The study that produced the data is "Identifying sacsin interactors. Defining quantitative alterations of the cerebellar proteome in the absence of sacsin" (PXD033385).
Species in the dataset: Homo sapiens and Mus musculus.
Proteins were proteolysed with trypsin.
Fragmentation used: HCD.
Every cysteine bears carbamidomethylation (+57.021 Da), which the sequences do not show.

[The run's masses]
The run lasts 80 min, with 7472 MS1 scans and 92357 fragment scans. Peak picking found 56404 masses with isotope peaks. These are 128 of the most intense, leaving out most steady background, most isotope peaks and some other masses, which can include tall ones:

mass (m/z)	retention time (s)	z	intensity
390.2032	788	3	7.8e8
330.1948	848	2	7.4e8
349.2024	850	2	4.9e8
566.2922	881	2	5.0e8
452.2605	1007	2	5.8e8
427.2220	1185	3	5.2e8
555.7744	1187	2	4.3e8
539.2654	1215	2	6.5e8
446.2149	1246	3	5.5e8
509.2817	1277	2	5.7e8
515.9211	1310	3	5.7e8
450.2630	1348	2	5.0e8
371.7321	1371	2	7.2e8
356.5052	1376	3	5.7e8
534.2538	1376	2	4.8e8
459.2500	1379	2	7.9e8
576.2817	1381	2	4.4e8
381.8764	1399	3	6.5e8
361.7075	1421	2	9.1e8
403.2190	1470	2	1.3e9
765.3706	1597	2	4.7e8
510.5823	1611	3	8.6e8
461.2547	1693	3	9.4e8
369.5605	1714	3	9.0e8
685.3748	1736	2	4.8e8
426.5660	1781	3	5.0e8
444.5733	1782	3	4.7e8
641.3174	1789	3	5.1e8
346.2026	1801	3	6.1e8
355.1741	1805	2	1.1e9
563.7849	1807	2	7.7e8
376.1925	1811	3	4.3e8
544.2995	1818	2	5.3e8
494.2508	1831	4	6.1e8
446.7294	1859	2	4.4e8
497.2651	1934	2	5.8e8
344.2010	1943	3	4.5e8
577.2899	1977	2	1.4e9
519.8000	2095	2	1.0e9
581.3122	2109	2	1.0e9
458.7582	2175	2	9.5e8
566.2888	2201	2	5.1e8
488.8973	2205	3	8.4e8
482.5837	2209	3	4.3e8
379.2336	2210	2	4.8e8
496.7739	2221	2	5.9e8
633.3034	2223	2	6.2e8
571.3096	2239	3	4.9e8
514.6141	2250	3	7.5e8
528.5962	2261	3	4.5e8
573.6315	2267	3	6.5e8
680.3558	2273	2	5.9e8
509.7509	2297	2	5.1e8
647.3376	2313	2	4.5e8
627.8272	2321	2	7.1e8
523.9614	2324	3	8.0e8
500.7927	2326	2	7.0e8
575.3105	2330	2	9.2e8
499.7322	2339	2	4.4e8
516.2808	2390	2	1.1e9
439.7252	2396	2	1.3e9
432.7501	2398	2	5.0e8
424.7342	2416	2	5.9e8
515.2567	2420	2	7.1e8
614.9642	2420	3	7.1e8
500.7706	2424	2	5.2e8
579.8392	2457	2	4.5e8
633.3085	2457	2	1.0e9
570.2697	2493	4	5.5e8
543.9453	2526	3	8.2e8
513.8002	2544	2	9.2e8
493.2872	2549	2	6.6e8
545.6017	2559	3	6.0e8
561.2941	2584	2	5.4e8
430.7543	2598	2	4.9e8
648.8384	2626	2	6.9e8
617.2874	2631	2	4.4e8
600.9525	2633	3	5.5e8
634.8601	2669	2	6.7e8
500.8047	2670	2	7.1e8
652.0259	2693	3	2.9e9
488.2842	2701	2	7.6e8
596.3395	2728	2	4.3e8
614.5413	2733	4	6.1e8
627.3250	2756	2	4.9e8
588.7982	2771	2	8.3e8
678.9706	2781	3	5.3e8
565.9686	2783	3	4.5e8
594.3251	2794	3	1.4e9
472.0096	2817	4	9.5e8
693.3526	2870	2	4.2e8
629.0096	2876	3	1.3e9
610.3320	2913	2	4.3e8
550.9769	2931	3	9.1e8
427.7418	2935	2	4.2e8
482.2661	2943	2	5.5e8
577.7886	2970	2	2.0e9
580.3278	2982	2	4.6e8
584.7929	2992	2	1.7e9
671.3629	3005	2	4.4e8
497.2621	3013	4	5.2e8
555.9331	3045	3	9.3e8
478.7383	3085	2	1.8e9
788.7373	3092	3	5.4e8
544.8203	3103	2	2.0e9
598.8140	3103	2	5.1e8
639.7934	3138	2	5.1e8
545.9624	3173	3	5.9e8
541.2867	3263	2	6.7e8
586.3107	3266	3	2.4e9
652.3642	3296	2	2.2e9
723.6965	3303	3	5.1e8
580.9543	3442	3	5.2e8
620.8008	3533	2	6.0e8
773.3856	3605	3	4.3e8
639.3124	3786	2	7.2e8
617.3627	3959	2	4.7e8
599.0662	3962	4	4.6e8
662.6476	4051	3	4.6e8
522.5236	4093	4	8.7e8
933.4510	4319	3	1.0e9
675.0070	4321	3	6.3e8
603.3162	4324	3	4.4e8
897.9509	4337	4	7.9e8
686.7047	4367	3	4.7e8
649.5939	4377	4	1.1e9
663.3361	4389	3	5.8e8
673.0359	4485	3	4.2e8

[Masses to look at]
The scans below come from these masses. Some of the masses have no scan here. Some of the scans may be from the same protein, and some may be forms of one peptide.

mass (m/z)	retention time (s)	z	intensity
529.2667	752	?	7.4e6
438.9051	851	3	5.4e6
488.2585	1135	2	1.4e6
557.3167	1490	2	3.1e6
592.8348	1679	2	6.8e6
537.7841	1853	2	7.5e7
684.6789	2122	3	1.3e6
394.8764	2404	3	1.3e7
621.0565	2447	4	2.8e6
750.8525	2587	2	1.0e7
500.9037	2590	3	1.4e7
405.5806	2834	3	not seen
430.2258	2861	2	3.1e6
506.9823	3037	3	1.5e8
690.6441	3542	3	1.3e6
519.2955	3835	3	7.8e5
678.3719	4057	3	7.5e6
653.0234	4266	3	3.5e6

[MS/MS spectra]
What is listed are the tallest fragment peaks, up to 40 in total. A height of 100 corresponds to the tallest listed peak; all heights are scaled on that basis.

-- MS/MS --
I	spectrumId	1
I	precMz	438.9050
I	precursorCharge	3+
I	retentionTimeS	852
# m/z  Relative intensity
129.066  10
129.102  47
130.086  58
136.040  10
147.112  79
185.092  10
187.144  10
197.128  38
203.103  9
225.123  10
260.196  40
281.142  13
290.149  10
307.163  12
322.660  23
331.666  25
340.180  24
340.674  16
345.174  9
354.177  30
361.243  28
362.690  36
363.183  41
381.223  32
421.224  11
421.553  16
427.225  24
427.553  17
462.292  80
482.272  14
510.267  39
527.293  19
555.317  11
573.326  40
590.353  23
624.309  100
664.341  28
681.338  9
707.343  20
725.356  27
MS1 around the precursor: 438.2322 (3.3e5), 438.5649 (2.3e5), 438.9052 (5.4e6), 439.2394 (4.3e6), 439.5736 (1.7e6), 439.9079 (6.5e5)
ID: [-18.0106]-ELRENTQTTIK (0.70); else something unlisted (0.30)
Peak annotations:
129.10 y_1-H2O
130.09 y_1-NH3
147.11 y_1
185.09 int TT-H2O
197.13 a_2
203.10 int TT
225.12 b_2
260.20 y_2
354.18 b_6-H2O^2
361.24 y_3
363.18 b_6^2
381.22 b_3
462.29 y_4
482.27 a_4
510.27 b_4
573.33 y_5-NH3
590.35 y_5
624.31 b_5
707.34 b_6-H2O
725.36 b_6

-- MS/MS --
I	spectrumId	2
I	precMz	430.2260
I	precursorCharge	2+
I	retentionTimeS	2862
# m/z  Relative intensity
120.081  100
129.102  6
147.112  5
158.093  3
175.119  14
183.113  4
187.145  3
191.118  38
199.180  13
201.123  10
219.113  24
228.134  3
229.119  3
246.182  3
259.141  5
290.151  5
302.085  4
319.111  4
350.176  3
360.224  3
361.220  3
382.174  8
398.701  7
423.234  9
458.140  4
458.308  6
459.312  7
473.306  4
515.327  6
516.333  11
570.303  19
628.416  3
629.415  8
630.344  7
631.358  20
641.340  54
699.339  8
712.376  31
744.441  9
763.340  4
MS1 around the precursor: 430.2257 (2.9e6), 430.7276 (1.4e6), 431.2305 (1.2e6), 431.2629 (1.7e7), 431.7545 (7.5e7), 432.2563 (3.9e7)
ID: FAAFFTR (0.98)
Peak annotations:
120.08 F immonium
158.09 y_1-NH3
175.12 y_1
191.12 a_2
219.11 b_2
259.14 y_2-NH3
290.15 b_3
423.23 y_3
570.30 y_4
641.34 y_5
712.38 y_6

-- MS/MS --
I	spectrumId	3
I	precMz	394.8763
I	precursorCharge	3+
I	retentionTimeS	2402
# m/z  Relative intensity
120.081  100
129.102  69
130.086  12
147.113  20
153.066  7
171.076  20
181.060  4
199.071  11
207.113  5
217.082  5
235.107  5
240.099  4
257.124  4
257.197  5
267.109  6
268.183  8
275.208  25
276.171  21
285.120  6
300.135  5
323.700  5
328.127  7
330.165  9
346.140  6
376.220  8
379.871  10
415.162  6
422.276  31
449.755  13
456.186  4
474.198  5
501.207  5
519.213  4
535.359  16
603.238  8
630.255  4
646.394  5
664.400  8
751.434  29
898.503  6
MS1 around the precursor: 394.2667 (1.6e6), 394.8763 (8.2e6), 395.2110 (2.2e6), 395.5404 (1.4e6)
ID: NST[-18.0106]FSELFKK (0.40); else NS[-18.0106]TFSELFKK (0.25); else NS[-18.0106]TFSEIFKK (0.25)
Peak annotations for the leading candidate:
120.08 F immonium
129.10 y_1-H2O
130.09 y_1-NH3
147.11 y_1
153.07 int ST[-18.0106]-H2O
171.08 int ST[-18.0106]
199.07 int SE-H2O
207.11 int FS-CO
217.08 int SE
235.11 int FS
257.12 a_3
257.20 y_2-H2O
267.11 b_3-H2O
268.18 y_4^2
275.21 y_2
276.17 int FK
285.12 b_3
323.70 y_5-H2O^2
330.17 int SEL
376.22 y_6^2
415.16 b_4-NH3
422.28 y_3
449.76 y_7^2
501.21 b_5-H2O
535.36 y_4
630.26 b_6-H2O
646.39 y_5-H2O
664.40 y_5
751.43 y_6
898.50 y_7

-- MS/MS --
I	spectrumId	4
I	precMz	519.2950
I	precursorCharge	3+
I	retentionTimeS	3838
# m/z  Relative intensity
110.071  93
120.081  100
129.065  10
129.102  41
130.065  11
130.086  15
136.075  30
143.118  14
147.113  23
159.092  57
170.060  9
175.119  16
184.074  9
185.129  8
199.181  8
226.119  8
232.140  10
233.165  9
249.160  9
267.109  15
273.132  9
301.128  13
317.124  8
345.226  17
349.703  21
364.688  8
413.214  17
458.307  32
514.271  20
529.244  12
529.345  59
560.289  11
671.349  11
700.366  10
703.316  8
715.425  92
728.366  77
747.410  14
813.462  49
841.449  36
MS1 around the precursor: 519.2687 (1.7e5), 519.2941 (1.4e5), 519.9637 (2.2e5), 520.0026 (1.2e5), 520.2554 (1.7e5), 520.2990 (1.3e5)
ID: LRSEGQGIWALLGR (0.99)
Peak annotations:
159.09 W immonium
175.12 y_1
185.13 int AL
232.14 y_2
345.23 y_3
349.70 y_6-NH3^2
364.69 b_7^2
458.31 y_4
514.27 b_9^2
529.35 y_5
671.35 b_6
715.43 y_6
728.37 b_7
813.46 a_8
841.45 b_8

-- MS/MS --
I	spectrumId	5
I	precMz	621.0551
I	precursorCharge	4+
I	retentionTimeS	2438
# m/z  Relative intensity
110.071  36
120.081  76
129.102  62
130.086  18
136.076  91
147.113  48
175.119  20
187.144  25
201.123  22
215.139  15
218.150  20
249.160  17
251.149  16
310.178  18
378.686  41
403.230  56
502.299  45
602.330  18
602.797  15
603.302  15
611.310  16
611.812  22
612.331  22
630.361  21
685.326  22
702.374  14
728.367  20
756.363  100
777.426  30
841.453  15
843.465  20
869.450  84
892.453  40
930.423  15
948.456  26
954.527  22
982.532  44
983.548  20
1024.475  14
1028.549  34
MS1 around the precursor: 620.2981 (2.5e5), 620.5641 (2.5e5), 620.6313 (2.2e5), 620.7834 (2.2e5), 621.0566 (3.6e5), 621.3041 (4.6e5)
ID: TSRPENAIIYSNNEDFQVGQAK (0.99)
Peak annotations:
120.08 F immonium
129.10 y_1-H2O
130.09 y_1-NH3
136.08 Y immonium
147.11 y_1
201.12 y_2-NH3
218.15 y_2
378.69 b_7^2
403.23 y_4
502.30 y_5
630.36 y_6
685.33 b_6
728.37 a_7
756.36 b_7
777.43 y_7
841.45 a_8
869.45 b_8
892.45 y_8
982.53 b_9

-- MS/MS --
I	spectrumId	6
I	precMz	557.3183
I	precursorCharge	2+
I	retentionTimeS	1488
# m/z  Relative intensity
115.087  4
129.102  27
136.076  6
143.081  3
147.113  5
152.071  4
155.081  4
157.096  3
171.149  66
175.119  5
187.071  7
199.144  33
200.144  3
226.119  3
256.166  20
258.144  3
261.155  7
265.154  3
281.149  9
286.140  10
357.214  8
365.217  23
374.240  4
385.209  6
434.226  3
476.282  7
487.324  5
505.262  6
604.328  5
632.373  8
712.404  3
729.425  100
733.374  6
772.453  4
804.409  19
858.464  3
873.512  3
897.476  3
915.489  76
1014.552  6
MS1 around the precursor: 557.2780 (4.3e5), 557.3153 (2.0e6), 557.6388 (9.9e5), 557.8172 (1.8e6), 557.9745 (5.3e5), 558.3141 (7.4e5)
ID: VVGEPGVTVTR (0.99)
Peak annotations:
129.10 int VG-CO
155.08 int PG
157.10 int VG
171.15 a_2
175.12 y_1
187.07 int GE
199.14 b_2
256.17 b_3
258.14 int GVT
286.14 int VGE
357.21 a_4
365.22 y_7^2
385.21 b_4
476.28 y_4
632.37 y_6
712.40 y_7-NH3
729.43 y_7
858.46 y_8
897.48 y_9-H2O
915.49 y_9
1014.55 y_10

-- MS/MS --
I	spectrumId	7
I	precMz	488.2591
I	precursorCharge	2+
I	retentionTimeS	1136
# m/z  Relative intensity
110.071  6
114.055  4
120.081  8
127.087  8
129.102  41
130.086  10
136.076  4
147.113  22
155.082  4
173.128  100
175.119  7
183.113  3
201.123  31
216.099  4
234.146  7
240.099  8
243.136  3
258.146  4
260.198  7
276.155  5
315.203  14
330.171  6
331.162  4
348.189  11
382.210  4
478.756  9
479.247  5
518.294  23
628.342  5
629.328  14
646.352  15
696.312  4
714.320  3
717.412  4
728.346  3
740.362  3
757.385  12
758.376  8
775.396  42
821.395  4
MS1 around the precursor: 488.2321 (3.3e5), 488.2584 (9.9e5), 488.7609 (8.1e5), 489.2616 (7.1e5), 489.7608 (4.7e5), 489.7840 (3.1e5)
ID: SLEQGLNSK (0.99)
Peak annotations:
129.10 y_1-H2O
130.09 y_1-NH3
147.11 y_1
173.13 a_2
183.11 b_2-H2O
201.12 b_2
234.15 y_2
243.14 int LE
330.17 b_3
331.16 y_3-NH3
348.19 y_3
518.29 y_5
629.33 y_6-NH3
646.35 y_6
757.39 y_7-H2O
758.38 y_7-NH3
775.40 y_7

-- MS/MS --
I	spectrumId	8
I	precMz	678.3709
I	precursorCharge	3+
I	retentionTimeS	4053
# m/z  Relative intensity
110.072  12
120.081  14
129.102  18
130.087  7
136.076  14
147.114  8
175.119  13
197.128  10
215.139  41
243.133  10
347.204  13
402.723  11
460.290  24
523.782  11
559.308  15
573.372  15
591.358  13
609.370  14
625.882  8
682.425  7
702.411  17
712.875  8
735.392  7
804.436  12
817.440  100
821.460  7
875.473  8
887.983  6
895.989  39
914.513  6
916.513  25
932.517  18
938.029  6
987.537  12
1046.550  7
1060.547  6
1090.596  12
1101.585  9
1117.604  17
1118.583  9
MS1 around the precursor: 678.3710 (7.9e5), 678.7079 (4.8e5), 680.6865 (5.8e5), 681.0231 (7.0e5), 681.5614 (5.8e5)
ID: ELPRIPPENAVDEILTAR (0.99)
Peak annotations:
175.12 y_1
215.14 a_2
243.13 b_2
347.20 y_3
460.29 y_4
523.78 b_9^2
559.31 b_10^2
573.37 y_5
591.36 b_5-H2O
609.37 b_5
702.41 y_6
712.88 y_13^2
817.44 y_7
895.99 y_16^2
914.51 b_8-H2O
916.51 y_8
932.52 b_8
987.54 y_9
1046.55 b_9
1101.59 y_10
1117.60 b_10

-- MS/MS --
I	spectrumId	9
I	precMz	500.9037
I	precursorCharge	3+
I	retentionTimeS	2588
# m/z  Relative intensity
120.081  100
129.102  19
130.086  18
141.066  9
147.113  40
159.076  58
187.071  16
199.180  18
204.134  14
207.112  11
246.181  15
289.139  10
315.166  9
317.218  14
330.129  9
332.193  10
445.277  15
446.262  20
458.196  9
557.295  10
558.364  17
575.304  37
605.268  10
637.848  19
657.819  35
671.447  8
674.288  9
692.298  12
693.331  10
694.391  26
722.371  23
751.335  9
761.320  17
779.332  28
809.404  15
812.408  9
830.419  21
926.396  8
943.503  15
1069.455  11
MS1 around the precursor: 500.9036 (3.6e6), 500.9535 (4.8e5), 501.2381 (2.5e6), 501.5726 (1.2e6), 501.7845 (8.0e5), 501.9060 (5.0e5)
ID: DADRFSSFEEAVK (0.99)
Peak annotations:
120.08 F immonium
129.10 y_1-H2O
130.09 y_1-NH3
147.11 y_1
159.08 a_2
187.07 b_2
246.18 y_2
317.22 y_3
330.13 int EEA
446.26 y_4
458.20 b_4
557.30 y_5-H2O
575.30 y_5
605.27 b_5
657.82 y_11^2
674.29 b_6-H2O
692.30 b_6
693.33 y_12^2
722.37 y_6
751.34 a_7
761.32 b_7-H2O
779.33 b_7
809.40 y_7
926.40 b_8

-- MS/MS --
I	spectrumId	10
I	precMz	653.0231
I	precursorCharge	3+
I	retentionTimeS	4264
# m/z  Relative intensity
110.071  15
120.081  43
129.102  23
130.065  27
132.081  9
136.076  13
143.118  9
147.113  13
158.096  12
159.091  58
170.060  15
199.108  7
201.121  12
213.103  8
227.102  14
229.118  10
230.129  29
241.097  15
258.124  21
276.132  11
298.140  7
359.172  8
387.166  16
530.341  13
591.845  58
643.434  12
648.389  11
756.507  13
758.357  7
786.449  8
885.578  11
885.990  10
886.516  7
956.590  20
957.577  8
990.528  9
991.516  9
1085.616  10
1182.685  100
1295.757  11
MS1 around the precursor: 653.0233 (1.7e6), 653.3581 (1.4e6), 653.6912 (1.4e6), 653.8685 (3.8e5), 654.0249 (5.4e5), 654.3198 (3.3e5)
ID: WAEAGFLPEAELLNLRK (0.99)
Peak annotations:
120.08 F immonium
129.10 y_1-H2O
147.11 y_1
159.09 W immonium
199.11 int PE-CO
227.10 int PE
230.13 a_2
258.12 b_2
276.13 int AGF
298.14 int PEA
359.17 a_3
387.17 b_3
530.34 y_4
591.85 y_10^2
648.39 y_11^2
756.51 y_6
885.99 y_16^2
956.59 y_8
1182.69 y_10
1295.76 y_11

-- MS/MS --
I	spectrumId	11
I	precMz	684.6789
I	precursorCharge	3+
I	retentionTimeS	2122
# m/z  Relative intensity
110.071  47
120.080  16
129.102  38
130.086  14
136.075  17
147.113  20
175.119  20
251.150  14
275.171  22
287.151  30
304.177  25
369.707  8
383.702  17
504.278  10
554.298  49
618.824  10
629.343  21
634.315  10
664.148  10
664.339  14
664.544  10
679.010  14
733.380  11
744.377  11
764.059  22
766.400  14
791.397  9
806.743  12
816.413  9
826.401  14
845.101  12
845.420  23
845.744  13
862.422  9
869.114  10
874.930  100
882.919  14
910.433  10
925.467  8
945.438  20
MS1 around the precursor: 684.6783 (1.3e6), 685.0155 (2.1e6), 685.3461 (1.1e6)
ID: FRPASAGEEVRESAYNLR (0.90)
Peak annotations:
120.08 F immonium
136.08 Y immonium
175.12 y_1
287.15 b_2-NH3
304.18 b_2
554.30 y_9^2
618.82 y_10^2
679.01 precursor-NH3^3
744.38 b_14^2
816.41 b_8
826.40 y_15^2
874.93 y_16^2
882.92 b_16^2
945.44 b_9

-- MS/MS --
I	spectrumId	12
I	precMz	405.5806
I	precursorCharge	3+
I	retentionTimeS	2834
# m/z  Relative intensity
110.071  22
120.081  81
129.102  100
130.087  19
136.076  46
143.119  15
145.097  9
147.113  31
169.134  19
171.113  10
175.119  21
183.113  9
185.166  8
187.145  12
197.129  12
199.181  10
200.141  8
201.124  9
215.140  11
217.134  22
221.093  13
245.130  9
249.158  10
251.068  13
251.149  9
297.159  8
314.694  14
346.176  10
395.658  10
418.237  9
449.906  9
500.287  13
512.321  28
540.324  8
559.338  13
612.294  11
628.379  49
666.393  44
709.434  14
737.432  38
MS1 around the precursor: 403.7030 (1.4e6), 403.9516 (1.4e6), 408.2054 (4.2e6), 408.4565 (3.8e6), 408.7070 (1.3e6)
ID: PFTIKPLDRK (0.99)
Peak annotations:
120.08 F immonium
129.10 y_1-H2O
130.09 y_1-NH3
147.11 y_1
217.13 a_2
245.13 b_2
314.69 y_5^2
346.18 b_3
418.24 y_3
559.34 y_9^2
628.38 y_5
666.39 b_6-H2O

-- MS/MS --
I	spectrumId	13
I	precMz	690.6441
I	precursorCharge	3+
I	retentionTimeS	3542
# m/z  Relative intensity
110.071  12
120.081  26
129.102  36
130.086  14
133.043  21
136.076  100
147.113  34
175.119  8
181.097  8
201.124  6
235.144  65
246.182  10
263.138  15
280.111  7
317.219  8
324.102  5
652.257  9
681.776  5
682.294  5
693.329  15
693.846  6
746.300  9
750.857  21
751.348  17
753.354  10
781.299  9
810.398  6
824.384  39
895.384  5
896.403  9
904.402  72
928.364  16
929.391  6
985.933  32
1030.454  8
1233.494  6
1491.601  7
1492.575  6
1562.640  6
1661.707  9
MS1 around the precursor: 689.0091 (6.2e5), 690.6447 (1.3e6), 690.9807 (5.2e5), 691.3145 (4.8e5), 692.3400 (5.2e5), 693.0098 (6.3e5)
Compared with scan 9, this peptide measures about 569.22 Da heavier. Shared peaks include that scan's y_1, y_2, y_3 and y_12^2.
ID: VYCFDADRFSSFEEAVK (0.99)
Peak annotations:
120.08 F immonium
129.10 y_1-H2O
130.09 y_1-NH3
133.04 C(cam) immonium
136.08 Y immonium
147.11 y_1
235.14 a_2
246.18 y_2
263.14 b_2
317.22 y_3
324.10 int YC
693.33 y_12^2
750.86 y_13^2
824.38 y_14^2
895.38 y_15-H2O^2
904.40 y_15^2
985.93 y_16^2

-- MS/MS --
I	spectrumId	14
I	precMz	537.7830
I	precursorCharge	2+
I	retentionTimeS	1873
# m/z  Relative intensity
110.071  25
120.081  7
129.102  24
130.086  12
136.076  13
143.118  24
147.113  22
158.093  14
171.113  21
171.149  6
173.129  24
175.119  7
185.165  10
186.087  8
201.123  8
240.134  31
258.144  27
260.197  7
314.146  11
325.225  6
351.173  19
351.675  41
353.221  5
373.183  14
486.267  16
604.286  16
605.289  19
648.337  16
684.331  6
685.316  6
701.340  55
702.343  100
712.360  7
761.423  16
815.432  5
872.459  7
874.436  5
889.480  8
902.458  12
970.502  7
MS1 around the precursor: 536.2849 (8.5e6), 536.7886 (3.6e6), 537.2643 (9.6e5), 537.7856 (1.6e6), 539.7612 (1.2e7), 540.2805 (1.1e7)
ID: NAQLGEAMIK (0.99)
Peak annotations:
129.10 y_1-H2O
130.09 y_1-NH3
147.11 y_1
158.09 a_2
186.09 b_2
260.20 y_2
314.15 b_3
648.34 y_6
684.33 b_7
761.42 y_7
872.46 y_8-NH3
889.48 y_8

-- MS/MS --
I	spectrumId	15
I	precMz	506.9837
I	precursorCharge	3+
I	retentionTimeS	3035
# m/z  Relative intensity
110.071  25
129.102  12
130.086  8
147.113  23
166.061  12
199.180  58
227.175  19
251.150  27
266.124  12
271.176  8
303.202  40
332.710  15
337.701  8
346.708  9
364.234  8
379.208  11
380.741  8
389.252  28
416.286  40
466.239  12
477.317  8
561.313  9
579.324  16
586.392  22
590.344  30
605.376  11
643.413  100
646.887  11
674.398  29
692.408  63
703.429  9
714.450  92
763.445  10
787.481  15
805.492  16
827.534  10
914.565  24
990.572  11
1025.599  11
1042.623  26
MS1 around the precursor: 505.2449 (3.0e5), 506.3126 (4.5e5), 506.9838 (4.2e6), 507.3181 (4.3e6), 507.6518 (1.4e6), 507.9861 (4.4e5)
ID: LLIHQSLAGGIIGVK (0.99)
Peak annotations:
110.07 H immonium
129.10 y_1-H2O
130.09 y_1-NH3
147.11 y_1
199.18 a_2
227.18 b_2
251.15 int IH
266.12 int HQ
303.20 y_3
337.70 b_6-H2O^2
346.71 b_6^2
364.23 int LIH
379.21 int IHQ
416.29 y_4
466.24 int IHQS
477.32 b_4
586.39 y_6
590.34 y_12^2
605.38 b_5
643.41 y_7
646.89 y_13^2
674.40 b_6-H2O
692.41 b_6
703.43 y_14^2
714.45 y_8
787.48 b_7-H2O
805.49 b_7
827.53 y_9
914.57 y_10
990.57 b_10
1025.60 y_11-NH3
1042.62 y_11

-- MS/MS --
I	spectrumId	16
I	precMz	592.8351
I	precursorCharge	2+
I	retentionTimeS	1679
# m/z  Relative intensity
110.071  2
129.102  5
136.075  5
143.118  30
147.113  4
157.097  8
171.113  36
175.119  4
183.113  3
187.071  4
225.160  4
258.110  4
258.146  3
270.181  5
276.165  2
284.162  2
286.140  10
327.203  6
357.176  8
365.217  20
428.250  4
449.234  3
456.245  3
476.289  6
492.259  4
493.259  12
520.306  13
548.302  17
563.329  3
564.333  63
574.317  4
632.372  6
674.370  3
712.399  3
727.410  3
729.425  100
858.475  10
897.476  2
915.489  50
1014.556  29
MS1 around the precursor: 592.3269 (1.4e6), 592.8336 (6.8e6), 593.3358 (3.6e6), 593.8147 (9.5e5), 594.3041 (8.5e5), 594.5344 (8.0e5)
Compared with scan 6, this peptide measures about 71.03 Da heavier. The peaks in common include scan 6's y_1, y_6, y_7, y_7^2, y_8, y_9 and y_10. Shifted by that mass: that scan's b_2 to 270.18 (b_3 here), b_3 to 327.20 (b_4 here), b_4 to 456.25 (b_5 here).
ID: AVVGEPGVTVTR (0.99)
Peak annotations:
129.10 int VG-CO
143.12 a_2
157.10 int VG
171.11 b_2
175.12 y_1
187.07 int GE
258.15 int GVT
270.18 b_3
276.17 y_2
286.14 int VGE
327.20 b_4
365.22 y_7^2
428.25 a_5
456.25 b_5
632.37 y_6
712.40 y_7-NH3
729.43 y_7
858.48 y_8
897.48 y_9-H2O
915.49 y_9
1014.56 y_10

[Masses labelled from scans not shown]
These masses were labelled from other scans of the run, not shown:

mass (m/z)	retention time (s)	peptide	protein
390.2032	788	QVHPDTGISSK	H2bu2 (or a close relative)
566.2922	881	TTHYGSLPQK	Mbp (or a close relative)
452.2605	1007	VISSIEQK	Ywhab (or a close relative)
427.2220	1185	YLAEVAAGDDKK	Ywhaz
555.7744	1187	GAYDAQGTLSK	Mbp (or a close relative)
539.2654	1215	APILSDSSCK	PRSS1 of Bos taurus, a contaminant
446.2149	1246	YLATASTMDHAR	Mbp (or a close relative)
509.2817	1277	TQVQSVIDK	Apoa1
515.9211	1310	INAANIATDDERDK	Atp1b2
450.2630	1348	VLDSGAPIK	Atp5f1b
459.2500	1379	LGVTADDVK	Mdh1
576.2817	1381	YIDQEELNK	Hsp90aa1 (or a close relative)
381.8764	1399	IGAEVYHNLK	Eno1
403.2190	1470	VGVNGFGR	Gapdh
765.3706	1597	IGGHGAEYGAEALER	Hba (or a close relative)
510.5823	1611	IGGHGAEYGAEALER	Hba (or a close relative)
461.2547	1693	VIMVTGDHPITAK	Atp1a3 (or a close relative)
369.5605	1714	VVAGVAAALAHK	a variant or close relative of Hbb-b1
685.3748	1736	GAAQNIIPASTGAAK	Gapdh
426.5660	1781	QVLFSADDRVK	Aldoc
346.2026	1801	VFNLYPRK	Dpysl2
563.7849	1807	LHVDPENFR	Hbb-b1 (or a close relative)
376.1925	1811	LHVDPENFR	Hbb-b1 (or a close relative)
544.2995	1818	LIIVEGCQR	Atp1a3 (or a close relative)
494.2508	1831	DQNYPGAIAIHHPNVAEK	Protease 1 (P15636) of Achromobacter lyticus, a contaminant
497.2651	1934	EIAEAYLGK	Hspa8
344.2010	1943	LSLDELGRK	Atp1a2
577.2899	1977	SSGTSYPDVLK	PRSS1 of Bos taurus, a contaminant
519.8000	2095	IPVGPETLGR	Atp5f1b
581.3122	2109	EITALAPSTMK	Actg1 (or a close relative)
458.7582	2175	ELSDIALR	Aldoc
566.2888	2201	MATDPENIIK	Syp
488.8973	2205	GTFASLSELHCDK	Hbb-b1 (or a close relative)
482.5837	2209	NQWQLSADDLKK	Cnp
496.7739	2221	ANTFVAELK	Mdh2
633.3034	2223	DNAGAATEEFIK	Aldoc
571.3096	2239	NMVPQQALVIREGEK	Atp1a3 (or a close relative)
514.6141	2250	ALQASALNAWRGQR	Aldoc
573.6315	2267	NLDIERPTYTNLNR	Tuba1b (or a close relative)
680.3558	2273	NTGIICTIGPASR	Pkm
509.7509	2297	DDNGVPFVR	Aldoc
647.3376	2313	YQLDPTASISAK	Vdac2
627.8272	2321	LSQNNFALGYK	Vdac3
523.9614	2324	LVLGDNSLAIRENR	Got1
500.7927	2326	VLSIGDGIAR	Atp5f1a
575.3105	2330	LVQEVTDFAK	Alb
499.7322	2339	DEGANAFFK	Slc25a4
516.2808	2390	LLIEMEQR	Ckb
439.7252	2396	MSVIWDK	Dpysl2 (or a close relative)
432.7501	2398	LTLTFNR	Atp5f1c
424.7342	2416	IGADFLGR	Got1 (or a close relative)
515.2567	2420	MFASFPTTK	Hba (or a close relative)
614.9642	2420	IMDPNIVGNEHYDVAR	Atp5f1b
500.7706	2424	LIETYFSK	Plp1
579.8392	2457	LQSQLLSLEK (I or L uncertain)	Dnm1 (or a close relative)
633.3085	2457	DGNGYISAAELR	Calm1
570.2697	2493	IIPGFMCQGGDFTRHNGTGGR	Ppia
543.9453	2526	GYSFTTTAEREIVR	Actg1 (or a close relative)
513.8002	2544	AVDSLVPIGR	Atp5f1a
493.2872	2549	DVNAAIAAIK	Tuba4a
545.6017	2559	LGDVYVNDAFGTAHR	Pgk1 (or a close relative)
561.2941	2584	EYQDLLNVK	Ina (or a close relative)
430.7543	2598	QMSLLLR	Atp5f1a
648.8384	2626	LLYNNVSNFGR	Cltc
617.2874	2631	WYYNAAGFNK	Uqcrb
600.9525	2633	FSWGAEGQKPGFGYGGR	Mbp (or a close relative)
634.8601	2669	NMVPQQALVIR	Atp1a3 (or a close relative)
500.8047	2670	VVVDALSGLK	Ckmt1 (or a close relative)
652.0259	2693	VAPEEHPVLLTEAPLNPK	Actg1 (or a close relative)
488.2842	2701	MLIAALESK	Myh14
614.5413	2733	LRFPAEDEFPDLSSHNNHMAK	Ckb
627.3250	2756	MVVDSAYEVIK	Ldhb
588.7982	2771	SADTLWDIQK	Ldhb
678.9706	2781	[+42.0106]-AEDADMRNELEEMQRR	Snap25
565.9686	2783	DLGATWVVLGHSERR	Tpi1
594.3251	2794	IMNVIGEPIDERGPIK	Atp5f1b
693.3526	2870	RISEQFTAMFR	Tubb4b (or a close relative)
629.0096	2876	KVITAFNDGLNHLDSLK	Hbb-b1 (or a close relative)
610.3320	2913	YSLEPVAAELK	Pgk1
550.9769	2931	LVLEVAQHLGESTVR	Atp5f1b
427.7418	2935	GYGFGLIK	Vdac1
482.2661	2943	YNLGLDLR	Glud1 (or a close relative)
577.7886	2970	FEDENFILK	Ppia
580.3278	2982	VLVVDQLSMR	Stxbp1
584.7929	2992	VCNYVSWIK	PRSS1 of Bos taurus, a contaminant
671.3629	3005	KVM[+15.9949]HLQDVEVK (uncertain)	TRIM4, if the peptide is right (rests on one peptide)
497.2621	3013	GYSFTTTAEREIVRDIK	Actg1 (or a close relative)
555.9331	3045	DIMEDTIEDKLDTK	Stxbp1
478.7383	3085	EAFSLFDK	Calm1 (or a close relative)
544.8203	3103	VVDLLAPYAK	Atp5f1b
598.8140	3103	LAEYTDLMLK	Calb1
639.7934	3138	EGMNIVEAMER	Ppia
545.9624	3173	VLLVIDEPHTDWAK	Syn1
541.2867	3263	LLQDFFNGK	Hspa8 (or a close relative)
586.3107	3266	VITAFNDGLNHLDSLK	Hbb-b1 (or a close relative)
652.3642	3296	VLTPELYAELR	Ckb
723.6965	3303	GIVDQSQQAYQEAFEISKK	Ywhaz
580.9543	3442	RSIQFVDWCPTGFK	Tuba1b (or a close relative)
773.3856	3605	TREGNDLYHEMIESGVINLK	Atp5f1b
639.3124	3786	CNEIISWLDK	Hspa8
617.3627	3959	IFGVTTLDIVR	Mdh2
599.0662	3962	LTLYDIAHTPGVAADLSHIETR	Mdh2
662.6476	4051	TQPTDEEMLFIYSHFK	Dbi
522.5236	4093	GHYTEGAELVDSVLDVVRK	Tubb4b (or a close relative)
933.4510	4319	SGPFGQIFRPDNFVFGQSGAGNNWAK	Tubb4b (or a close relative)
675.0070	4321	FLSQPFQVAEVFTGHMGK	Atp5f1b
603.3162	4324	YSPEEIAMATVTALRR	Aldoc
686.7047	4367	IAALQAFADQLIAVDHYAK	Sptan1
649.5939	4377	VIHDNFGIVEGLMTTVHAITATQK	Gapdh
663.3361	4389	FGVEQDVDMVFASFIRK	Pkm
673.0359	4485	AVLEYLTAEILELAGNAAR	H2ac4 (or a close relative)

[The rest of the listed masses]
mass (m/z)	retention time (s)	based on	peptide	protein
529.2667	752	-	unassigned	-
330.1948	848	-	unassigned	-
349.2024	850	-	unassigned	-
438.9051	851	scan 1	[-18.0106]-ELRENTQTTIK (uncertain)	Hnrnpk, if the peptide is right
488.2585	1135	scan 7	SLEQGLNSK	Plekhd1
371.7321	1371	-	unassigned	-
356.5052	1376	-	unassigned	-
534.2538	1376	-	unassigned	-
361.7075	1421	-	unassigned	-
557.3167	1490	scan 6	VVGEPGVTVTR	Tkt
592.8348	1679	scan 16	AVVGEPGVTVTR	Tkt
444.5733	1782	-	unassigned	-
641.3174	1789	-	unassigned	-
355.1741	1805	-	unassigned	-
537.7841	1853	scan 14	NAQLGEAMIK	Plekhd1
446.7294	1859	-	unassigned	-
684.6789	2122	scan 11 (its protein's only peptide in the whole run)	FRPASAGEEVRESAYNLR	Tor1aip1 (rests on one peptide)
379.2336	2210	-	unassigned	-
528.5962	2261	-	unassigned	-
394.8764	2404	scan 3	NST[-18.0106]FSELFKK (site uncertain)	Tkt
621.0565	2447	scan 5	TSRPENAIIYSNNEDFQVGQAK	Tkt
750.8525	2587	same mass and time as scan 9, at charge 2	DADRFSSFEEAVK	Ptprz1
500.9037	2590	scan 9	DADRFSSFEEAVK	Ptprz1
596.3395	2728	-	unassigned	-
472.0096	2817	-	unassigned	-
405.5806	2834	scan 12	PFTIKPLDRK	Tkt
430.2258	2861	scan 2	FAAFFTR	Tkt (or a close relative)
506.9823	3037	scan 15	LLIHQSLAGGIIGVK	Hnrnpk
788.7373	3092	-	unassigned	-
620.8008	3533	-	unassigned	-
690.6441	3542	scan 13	VYCFDADRFSSFEEAVK	Ptprz1
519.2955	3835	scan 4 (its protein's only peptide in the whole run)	LRSEGQGIWALLGR	Phf14 (rests on one peptide)
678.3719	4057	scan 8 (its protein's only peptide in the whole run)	ELPRIPPENAVDEILTAR	Pag1 (rests on one peptide)
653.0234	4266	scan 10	WAEAGFLPEAELLNLRK	Tkt
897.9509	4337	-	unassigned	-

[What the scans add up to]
- Scans 2, 3, 5, 6, 10, 12 and 16: 7 peptides of Transketolase (Tkt, P40142). These scans cover residues 86-102, 344-353, 389-395, 472-493, 534-543 and 575-586 of its 623 residues. 1 of the peptides could also come from a close relative.
- Scans 7 and 14: 2 peptides of Pleckstrin homology domain-containing family D member 1 (Plekhd1, B2RPU2). These scans cover residues 141-150 and 374-382 of its 505 residues.
- Scans 9 and 13: 2 peptides of Receptor-type tyrosine-protein phosphatase zeta (Ptprz1, B9EKR1). These scans cover residues 155-171 of its 2312 residues.